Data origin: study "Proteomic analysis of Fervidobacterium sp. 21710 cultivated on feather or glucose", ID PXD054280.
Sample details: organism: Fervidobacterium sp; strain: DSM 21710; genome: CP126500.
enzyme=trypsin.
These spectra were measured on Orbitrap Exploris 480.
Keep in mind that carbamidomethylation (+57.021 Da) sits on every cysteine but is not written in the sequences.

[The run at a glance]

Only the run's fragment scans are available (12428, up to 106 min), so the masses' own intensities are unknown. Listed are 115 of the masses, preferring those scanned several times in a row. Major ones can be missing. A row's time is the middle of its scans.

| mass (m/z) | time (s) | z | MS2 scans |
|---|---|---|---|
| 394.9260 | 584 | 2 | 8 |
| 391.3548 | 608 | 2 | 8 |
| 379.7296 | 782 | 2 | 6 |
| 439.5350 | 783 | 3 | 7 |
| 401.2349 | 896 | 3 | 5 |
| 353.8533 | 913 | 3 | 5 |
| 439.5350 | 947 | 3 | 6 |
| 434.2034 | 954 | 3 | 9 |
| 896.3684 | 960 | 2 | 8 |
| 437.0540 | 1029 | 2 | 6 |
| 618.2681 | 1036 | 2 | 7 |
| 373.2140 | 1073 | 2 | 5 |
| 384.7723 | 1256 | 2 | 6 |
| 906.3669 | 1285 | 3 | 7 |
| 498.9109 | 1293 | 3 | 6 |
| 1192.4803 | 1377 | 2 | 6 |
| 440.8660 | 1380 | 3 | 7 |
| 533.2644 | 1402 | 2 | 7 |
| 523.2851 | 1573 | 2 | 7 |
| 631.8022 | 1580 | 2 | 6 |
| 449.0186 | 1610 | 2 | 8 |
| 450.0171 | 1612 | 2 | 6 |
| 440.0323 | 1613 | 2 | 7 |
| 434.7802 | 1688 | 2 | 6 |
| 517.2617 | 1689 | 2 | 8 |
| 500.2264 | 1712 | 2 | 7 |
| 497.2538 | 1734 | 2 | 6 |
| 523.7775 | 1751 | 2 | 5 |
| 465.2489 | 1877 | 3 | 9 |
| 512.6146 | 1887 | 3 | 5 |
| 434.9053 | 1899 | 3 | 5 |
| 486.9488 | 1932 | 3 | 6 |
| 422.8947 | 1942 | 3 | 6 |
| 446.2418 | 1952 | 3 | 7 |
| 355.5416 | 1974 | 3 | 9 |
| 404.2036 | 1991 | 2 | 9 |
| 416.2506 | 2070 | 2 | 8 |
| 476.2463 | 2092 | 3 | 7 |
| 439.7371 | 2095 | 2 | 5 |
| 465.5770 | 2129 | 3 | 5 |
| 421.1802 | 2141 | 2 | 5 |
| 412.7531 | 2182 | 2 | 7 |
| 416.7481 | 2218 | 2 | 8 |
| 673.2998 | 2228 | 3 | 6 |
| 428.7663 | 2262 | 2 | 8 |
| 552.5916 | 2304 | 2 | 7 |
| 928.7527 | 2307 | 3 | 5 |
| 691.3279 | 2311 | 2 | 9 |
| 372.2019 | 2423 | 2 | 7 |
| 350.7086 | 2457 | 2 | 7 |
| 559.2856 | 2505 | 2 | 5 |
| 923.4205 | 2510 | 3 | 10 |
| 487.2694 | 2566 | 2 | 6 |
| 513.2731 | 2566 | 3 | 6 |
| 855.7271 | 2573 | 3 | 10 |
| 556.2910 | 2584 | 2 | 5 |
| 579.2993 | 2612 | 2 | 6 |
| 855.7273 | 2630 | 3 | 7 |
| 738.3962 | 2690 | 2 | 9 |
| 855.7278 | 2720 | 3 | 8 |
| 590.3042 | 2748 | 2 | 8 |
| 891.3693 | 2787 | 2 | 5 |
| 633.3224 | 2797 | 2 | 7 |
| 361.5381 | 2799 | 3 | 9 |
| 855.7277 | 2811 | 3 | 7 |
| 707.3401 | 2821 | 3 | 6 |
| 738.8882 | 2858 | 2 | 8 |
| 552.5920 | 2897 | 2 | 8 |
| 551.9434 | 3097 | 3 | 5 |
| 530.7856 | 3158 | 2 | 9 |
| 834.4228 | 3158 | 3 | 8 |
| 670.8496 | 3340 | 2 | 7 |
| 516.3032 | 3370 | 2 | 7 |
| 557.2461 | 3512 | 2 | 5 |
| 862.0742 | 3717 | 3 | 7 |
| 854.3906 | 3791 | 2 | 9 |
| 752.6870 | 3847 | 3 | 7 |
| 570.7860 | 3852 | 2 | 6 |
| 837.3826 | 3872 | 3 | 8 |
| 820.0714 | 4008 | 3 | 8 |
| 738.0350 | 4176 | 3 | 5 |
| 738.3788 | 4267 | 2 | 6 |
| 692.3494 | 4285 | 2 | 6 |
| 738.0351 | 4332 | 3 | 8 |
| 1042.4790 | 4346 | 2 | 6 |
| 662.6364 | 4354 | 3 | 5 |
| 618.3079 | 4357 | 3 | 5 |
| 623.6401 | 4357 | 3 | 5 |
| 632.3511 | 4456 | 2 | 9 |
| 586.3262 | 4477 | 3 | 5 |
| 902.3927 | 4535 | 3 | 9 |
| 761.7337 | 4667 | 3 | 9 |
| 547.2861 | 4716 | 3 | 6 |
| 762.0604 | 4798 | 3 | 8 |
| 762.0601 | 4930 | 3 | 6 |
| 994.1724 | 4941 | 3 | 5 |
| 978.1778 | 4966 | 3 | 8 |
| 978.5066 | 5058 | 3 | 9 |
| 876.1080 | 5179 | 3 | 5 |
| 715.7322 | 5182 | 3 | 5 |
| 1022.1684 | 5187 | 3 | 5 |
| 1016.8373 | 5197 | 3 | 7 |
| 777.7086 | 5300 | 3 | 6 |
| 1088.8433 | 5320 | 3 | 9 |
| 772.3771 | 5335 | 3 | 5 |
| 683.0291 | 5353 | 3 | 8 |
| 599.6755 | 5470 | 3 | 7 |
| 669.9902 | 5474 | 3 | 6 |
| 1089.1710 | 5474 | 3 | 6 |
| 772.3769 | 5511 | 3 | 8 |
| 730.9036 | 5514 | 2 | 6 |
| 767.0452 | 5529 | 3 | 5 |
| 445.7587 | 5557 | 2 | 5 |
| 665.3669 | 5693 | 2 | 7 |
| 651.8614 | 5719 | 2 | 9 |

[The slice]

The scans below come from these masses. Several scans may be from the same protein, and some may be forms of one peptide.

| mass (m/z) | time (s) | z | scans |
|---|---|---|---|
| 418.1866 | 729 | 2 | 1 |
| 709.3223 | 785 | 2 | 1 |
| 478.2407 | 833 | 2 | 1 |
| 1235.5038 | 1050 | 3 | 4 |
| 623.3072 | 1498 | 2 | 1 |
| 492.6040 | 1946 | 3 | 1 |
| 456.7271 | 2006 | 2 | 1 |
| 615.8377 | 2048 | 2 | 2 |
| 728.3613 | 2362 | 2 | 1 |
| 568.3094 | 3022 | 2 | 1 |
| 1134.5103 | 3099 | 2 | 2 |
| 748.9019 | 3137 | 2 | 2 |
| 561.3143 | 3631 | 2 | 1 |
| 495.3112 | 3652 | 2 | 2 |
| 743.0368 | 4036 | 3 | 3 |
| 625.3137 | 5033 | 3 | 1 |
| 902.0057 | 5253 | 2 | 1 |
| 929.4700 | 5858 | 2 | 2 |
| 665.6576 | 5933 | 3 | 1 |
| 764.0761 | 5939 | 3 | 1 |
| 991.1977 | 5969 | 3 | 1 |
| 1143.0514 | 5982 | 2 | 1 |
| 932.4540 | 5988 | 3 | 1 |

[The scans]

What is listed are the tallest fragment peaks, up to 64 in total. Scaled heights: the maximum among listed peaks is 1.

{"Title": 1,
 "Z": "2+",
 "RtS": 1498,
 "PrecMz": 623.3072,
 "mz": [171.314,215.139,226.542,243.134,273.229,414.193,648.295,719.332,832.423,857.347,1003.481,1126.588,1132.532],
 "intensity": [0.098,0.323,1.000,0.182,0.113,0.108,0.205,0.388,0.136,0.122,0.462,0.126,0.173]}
Labelled peaks:
- 1003.481: y9
- 719.332: y6
- 215.139: a2
- 648.295: y5
- 243.134: b2
- 1132.532: y10
- 832.423: y7
Rank 1: LEGNLAETENR
P(correct): 0.99
Runners-up: none found

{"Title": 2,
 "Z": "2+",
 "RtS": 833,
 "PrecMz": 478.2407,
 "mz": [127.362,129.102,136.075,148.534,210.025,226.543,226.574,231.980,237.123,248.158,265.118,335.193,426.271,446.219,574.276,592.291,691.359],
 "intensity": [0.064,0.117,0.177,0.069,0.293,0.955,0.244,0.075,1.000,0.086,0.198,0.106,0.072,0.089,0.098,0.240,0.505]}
Labelled peaks:
- 237.123: a2
- 691.359: y6
- 592.291: y5
- 265.118: b2
- 136.075: immonium Y
- 129.102: y1-H2O
- 335.193: y3
- 574.276: y5-H2O
- 446.219: y4-NH3
- 248.158: y2
Rank 1: TYVEQSTK
P(correct): 0.99
Runners-up: none found
Source protein: Sugar ABC transporter substrate-binding protein (JM64_03595, A0A172T2I4, Fervidobacterium pennivorans)

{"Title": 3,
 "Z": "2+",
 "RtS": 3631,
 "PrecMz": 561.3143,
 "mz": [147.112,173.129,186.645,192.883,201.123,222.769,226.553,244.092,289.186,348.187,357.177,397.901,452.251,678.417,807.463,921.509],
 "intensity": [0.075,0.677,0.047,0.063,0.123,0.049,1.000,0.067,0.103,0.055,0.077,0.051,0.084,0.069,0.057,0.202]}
Labelled peaks:
- 173.129: a2
- 921.509: y8
- 201.123: b2
- 289.186: y3
- 452.251: y4
- 357.177: int. INE
- 147.112: y1
- 678.417: y6
- 244.092: int. NE
- 807.463: y7
Rank 1: SINELLYAAK
P(correct): 0.99
Runners-up: none found
Source protein: a variant or close relative of Sugar ABC transporter substrate-binding protein (JM64_03595, A0A172T2I4, Fervidobacterium pennivorans)

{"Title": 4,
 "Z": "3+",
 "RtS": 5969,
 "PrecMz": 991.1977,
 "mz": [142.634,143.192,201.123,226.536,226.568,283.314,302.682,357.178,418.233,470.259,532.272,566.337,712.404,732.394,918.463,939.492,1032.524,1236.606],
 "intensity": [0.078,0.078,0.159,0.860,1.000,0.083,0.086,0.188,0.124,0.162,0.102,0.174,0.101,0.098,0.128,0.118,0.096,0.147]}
Labelled peaks:
- 357.178: b3
- 470.259: b4
- 201.123: a2
- 1236.606: y11
- 918.463: y8
- 418.233: y4
- 532.272: y5
- 732.394: y7
- 1032.524: y9
Rank 1: DIQIIENIPTLSVTVVGFNWSINPSSK
P(correct): 0.90
Runners-up: none found
Source protein: Peptide ABC transporter substrate-binding protein (JM64_03080, A0A172T294, Fervidobacterium pennivorans)

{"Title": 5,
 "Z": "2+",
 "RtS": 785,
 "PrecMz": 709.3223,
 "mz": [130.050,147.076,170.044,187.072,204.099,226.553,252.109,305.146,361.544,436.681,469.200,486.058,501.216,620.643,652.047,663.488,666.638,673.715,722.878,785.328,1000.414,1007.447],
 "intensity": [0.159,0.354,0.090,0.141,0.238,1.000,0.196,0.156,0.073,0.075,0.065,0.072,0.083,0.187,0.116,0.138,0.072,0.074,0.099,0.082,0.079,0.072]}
Labelled peaks:
- 147.076: y1
- 204.099: y2
- 252.109: b2
- 130.050: y1-NH3
- 305.146: y3
- 187.072: y2-NH3
- 785.328: b6
- 1000.414: b8
- 436.681: b7++
Rank 1: NHKEEM[+15.9949]SQLTGQ
P(correct): 0.99
Runners-up: none found

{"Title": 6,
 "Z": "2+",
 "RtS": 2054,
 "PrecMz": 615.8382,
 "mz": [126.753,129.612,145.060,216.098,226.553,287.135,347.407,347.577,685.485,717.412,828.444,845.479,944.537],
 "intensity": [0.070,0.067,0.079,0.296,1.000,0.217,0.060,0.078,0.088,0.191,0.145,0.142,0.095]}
Labelled peaks:
- 216.098: b3
- 287.135: b4
- 717.412: y7
- 828.444: y8-NH3
- 845.479: y8
- 944.537: y9
- 145.060: b2
Rank 1: SGAAVQGATVELK
P(correct): 0.90
Runners-up: none found
Source protein: Uncharacterized protein (ENT72_05030, A0A7C4VVU8, Fervidobacterium pennivorans)

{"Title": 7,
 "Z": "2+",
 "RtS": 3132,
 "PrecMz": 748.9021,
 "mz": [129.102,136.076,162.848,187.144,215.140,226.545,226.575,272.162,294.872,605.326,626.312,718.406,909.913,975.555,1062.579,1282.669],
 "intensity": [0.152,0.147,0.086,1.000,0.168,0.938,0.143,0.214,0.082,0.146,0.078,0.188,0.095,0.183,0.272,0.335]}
Labelled peaks:
- 187.144: a2
- 1282.669: y13
- 1062.579: y11
- 272.162: b3
- 718.406: y7
- 975.555: y10
- 215.140: b2
- 129.102: y1-H2O
- 136.076: immonium Y
- 605.326: y6
Rank 1: TIGYSGSILATQSAK
P(correct): 0.90
Runners-up: none found
Source protein: a variant or close relative of Uncharacterized protein (ENT72_05030, A0A7C4VVU8, Fervidobacterium pennivorans)

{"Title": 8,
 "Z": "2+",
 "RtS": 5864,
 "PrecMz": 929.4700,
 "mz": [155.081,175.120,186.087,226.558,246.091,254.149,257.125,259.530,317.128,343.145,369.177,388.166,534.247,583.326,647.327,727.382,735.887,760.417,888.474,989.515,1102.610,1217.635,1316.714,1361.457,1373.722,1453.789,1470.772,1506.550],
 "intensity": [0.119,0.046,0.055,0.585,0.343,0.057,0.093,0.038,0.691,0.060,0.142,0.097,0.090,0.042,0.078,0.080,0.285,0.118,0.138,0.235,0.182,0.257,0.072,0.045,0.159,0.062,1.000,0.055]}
Labelled peaks:
- 1470.772: y13
- 317.128: b3
- 246.091: b2
- 735.887: y13++
- 1217.635: y10
- 989.515: y8
- 1102.610: y9
- 1373.722: y12
- 369.177: int. PGVD
- 888.474: y7
- 155.081: int. PG
- 760.417: y6
- 388.166: b4
- 257.125: int. NAA
- 534.247: y4
- 727.382: y13-NH3++
- 647.327: y5
- 1316.714: y11
- 254.149: int. PGV
- 186.087: int. NA
- 175.120: y1
Rank 1: MNAAPGVDLTQLLNNMR
P(correct): 0.99
Runners-up: none found

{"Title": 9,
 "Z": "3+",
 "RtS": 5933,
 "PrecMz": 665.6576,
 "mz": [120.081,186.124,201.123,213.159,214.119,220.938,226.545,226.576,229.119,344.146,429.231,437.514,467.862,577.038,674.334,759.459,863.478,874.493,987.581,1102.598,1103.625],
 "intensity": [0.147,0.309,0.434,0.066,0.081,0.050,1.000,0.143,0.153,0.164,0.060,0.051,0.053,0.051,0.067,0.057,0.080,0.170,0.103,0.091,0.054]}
Labelled peaks: none
Rank 1: no confident match

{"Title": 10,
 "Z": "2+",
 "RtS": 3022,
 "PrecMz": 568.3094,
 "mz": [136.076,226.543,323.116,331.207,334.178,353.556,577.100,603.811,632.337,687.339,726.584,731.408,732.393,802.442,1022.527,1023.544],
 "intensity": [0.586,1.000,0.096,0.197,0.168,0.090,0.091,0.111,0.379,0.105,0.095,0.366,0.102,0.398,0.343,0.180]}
Labelled peaks:
- 136.076: immonium Y
- 802.442: y8
- 632.337: y6
- 731.408: y7
- 1022.527: y10
- 331.207: y3
- 334.178: b3
Rank 1: IGYAVSVDGVR
P(correct): 0.99
Runners-up: none found
Source protein: Glycosidase (ENL60_01215, A0A832IM57, Fervidobacterium pennivorans)

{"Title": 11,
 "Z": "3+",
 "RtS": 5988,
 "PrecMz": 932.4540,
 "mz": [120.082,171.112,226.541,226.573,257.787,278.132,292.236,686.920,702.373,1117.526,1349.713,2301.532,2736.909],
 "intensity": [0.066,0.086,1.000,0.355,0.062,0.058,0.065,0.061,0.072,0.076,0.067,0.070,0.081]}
Labelled peaks:
- 171.112: b2
- 1117.526: y19++
- 702.373: y6
- 120.082: immonium F
Rank 1: GLLYDPEGGPMWMLWYAIFGVHSR
P(correct): 0.60
Runners-up: none found
Source protein: Peptide ABC transporter substrate-binding protein (JM64_03080, A0A172T294, Fervidobacterium pennivorans), if the peptide is right

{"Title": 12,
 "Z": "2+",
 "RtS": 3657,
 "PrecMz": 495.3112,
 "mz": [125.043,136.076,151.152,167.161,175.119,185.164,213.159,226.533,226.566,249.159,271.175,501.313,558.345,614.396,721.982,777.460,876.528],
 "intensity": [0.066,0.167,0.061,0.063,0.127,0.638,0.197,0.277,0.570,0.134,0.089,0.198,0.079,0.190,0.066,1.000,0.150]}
Labelled peaks:
- 777.460: y6
- 185.164: a2
- 501.313: y4
- 213.159: b2
- 614.396: y5
- 136.076: immonium Y
- 876.528: y7
- 175.119: y1
- 271.175: y2-NH3
Rank 1: IVYINVIR
P(correct): 0.99
Runners-up: none found
Source protein: Uncharacterized protein (ENT72_05030, A0A7C4VVU8, Fervidobacterium pennivorans)

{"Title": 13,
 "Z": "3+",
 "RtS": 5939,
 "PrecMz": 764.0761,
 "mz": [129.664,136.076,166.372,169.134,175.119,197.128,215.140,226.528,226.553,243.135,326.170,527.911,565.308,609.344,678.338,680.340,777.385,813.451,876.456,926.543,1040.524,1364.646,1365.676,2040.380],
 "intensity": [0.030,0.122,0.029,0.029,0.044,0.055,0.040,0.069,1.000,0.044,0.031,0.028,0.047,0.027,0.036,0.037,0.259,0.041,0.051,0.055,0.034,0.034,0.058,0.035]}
Labelled peaks:
- 777.385: y6
- 136.076: immonium Y
- 926.543: b9
- 876.456: y7
- 565.308: y4
- 243.135: b2
- 175.119: y1
- 813.451: b8
- 215.140: a2
- 680.340: y5
- 326.170: int. PVE
Rank 1: EIVGLGPFIPVEYVPDQYVR
P(correct): 0.90
Runners-up: none found
Source protein: ABC transporter substrate-binding protein (ENL60_01750, A0A7V4KD55, Fervidobacterium pennivorans)

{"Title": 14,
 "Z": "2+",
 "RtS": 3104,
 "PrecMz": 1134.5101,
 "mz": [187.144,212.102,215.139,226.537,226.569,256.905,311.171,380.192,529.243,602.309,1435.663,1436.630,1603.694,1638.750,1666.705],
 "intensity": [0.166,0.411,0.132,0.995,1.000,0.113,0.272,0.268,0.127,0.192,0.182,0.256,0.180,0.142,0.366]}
Labelled peaks:
- 1666.705: b15
- 311.171: int. PNV
- 602.309: y6
- 1435.663: b13
- 187.144: a2
- 215.139: b2
Rank 1: TLLEGEESRM[+15.9949]SGECAPNVSVS
P(correct): 0.60
Runners-up: none found

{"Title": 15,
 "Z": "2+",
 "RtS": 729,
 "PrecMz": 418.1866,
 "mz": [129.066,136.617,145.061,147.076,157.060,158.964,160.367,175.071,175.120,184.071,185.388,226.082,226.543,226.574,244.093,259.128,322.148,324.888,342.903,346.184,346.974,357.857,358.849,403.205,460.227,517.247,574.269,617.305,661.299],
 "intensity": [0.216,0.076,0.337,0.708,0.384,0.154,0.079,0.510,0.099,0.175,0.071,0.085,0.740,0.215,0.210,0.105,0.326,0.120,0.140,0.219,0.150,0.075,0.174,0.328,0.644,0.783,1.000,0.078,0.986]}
Labelled peaks:
- 574.269: y8
- 661.299: y9
- 517.247: y7
- 147.076: a2
- 460.227: y6
- 175.071: b2
- 157.060: b2-H2O
- 145.061: int. SG
- 403.205: y5
- 322.148: y9-H2O++
- 346.184: y4
- 244.093: b3-H2O
- 259.128: y7++
- 175.120: y1
Rank 1: SSSGGGGGGGR
P(correct): 0.99
Runners-up: none found

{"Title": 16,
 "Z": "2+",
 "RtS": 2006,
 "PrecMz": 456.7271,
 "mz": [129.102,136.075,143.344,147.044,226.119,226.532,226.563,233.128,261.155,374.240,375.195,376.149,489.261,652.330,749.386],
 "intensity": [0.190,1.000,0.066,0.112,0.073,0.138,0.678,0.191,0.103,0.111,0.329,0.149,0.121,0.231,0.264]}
Labelled peaks:
- 136.075: immonium Y
- 375.195: y6++
- 749.386: y6
- 652.330: y5
- 233.128: a2
- 129.102: y1-H2O
- 376.149: int. PYD
- 489.261: y4
- 374.240: y3
- 261.155: y2
Rank 1: YPYDLNK
P(correct): 0.99
Runners-up: none found
Source protein: ABC transporter substrate-binding protein (ENL60_01750, A0A7V4KD55, Fervidobacterium pennivorans)

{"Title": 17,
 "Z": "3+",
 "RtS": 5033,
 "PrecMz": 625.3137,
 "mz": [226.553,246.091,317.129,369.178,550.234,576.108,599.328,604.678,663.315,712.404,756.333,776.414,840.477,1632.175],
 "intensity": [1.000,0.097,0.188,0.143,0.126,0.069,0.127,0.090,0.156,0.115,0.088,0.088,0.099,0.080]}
Compared with scan 8, the neutral mass is about 15.99 Da heavier. Recurring here: scan 8's b2 and b3. Moved by the same mass: scan 8's y4 to 550.234, y5 to 663.315, y6 to 776.414.
Labelled peaks:
- 317.129: b3
- 663.315: y5
- 369.178: int. PGVD
- 599.328: y5-CH4SO
- 550.234: y4
- 246.091: b2
- 776.414: y6
- 756.333: b8
Rank 1: MNAAPGVDLTQLLNNM[+15.9949]R
P(correct): 0.90
Runners-up: none found

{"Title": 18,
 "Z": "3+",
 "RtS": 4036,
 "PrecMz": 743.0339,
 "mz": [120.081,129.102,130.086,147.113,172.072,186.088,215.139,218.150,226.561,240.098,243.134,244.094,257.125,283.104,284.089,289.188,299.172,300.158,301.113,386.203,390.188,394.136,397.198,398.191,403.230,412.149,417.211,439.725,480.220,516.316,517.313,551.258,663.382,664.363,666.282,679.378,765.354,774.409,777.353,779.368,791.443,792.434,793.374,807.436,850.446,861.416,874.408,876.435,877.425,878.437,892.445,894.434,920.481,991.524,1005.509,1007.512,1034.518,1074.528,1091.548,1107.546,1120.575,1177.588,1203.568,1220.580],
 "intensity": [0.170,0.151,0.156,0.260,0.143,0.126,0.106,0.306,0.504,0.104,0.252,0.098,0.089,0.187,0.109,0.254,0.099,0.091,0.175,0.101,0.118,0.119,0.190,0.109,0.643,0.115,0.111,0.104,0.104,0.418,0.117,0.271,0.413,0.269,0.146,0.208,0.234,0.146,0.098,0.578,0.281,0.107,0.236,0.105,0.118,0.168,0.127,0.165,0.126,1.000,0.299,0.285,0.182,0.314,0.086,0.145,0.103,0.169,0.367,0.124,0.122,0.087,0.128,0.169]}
Labelled peaks: none
Rank 1: none found

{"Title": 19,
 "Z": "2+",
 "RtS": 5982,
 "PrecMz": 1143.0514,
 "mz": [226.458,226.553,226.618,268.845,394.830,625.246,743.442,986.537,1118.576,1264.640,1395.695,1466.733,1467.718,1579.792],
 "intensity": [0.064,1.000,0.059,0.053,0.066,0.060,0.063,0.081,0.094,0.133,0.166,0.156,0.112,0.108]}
Labelled peaks:
- 1395.695: y12
- 1466.733: y13
- 1264.640: y11
- 1579.792: y14
- 986.537: y9
- 743.442: y7
Rank 1: ETSSSDVIAMFMGWGGVLIER
P(correct): 0.90
Runners-up: none found
Source protein: ABC transporter substrate-binding protein (ENL60_01750, A0A7V4KD55, Fervidobacterium pennivorans)

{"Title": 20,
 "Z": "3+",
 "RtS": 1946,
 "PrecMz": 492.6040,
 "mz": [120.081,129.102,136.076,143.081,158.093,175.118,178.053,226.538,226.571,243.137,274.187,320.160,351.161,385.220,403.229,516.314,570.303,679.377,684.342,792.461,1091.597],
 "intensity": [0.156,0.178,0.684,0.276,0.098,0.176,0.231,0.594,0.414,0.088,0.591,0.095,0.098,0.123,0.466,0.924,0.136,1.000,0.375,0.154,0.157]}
Labelled peaks:
- 679.377: y5
- 516.314: y4
- 136.076: immonium Y
- 274.187: y2
- 403.229: y3
- 684.342: b7
- 143.081: b2
- 175.118: y1
- 792.461: y6
- 570.303: b6
- 385.220: b4
- 158.093: y1-NH3
Rank 1: AANKGQNLYIEVR
P(correct): 0.99
Runners-up: none found
Source protein: Uncharacterized protein (ENT72_05030, A0A7C4VVU8, Fervidobacterium pennivorans)

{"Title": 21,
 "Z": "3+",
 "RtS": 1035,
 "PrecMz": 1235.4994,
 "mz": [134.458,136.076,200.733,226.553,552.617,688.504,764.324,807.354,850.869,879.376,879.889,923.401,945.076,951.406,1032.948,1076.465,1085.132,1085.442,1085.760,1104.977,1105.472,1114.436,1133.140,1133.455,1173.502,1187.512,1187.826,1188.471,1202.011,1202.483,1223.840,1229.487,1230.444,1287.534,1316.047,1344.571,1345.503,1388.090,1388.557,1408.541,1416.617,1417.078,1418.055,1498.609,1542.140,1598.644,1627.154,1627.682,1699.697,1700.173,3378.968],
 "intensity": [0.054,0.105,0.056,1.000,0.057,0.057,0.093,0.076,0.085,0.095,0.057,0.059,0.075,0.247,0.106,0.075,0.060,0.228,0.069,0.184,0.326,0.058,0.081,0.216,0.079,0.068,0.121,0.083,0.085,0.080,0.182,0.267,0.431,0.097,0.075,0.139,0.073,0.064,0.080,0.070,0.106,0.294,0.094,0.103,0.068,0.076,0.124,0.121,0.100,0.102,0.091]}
Labelled peaks: none
Rank 1: unknown

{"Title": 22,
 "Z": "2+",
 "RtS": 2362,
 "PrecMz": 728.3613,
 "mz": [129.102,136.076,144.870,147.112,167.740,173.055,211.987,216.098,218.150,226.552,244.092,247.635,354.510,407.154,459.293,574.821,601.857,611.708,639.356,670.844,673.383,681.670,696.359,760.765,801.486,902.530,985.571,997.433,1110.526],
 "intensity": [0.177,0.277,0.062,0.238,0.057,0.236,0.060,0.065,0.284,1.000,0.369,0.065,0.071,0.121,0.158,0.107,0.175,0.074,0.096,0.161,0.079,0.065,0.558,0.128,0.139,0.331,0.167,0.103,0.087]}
Labelled peaks:
- 696.359: p-CH4SO++
- 244.092: b3
- 902.530: y8
- 218.150: y2
- 136.076: immonium Y
- 147.112: y1
- 173.055: b2
- 129.102: y1-H2O
- 985.571: y9-CH4SO
- 670.844: y12++
- 459.293: y4
- 801.486: y7
- 407.154: b4
- 997.433: b9
- 1110.526: b10
- 673.383: y6
- 216.098: a3
Rank 1: DGAYM[+15.9949]TKVDLQAK
P(correct): 0.99
Runners-up: none found

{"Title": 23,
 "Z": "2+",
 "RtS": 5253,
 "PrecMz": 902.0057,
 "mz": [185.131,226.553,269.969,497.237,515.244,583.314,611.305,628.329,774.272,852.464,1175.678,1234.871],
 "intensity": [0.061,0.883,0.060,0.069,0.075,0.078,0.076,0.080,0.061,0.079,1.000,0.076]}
Labelled peaks:
- 1175.678: y10
- 628.329: b6
- 852.464: y7
- 611.305: b6-NH3
- 515.244: b5
- 497.237: b5-H2O
- 185.131: b2
Rank 1: IASENLPLIYTVNSLR
P(correct): 0.45
Runners-up: LASENLPLIYTVNSLR, 0.45
Source protein: ABC transporter substrate-binding protein (ENL60_01750, A0A7V4KD55, Fervidobacterium pennivorans)

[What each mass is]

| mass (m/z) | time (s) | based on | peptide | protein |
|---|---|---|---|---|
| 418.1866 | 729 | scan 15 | SSSGGGGGGGR | - |
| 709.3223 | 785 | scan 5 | NHKEEM[+15.9949]SQLTGQ | - |
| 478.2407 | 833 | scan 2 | TYVEQSTK | Sugar ABC transporter substrate-binding protein (A0A172T2I4) |
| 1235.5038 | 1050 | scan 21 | unlabelled | - |
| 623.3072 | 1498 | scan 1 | LEGNLAETENR | - |
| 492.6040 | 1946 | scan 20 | AANKGQNLYIEVR | Uncharacterized protein (A0A7C4VVU8) |
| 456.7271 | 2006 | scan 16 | YPYDLNK | ABC transporter substrate-binding protein (A0A7V4KD55) |
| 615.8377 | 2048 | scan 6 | SGAAVQGATVELK | Uncharacterized protein (A0A7C4VVU8) |
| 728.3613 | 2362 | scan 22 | DGAYM[+15.9949]TKVDLQAK | - |
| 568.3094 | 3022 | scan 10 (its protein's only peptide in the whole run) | IGYAVSVDGVR | Glycosidase (A0A832IM57) (rests on one peptide) |
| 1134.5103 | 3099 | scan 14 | TLLEGEESRM[+15.9949]SGECAPNVSVS (uncertain) | - |
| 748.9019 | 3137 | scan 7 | TIGYSGSILATQSAK | a variant or close relative of Uncharacterized protein (A0A7C4VVU8) |
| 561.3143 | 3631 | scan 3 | SINELLYAAK | a variant or close relative of Sugar ABC transporter substrate-binding protein (A0A172T2I4) |
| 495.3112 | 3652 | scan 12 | IVYINVIR | Uncharacterized protein (A0A7C4VVU8) |
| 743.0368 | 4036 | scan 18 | unlabelled | - |
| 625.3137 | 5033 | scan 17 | MNAAPGVDLTQLLNNM[+15.9949]R | - |
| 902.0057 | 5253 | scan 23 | IASENLPLIYTVNSLR (I or L uncertain) | ABC transporter substrate-binding protein (A0A7V4KD55) |
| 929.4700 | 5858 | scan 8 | MNAAPGVDLTQLLNNMR | - |
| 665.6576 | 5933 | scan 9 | unlabelled | - |
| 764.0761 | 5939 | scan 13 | EIVGLGPFIPVEYVPDQYVR | ABC transporter substrate-binding protein (A0A7V4KD55) |
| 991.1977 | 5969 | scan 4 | DIQIIENIPTLSVTVVGFNWSINPSSK | Peptide ABC transporter substrate-binding protein (A0A172T294) |
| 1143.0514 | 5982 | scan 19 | ETSSSDVIAMFMGWGGVLIER | ABC transporter substrate-binding protein (A0A7V4KD55) |
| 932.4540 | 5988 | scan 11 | GLLYDPEGGPMWMLWYAIFGVHSR (uncertain) | Peptide ABC transporter substrate-binding protein (A0A172T294), if the peptide is right |

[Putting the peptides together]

- Scans 2 and 3: 2 peptides of Sugar ABC transporter substrate-binding protein (JM64_03595, A0A172T2I4, Fervidobacterium pennivorans) or of its close relatives.
- Scans 6, 7, 12 and 20: 4 peptides of Uncharacterized protein (ENT72_05030, A0A7C4VVU8, Fervidobacterium pennivorans) or of its close relatives.
- Scans 13, 16, 19 and 23: 4 peptides of ABC transporter substrate-binding protein (ENL60_01750, A0A7V4KD55, Fervidobacterium pennivorans). These scans cover residues 52-72, 208-227, 370-376 and 532-547 of its 577 residues.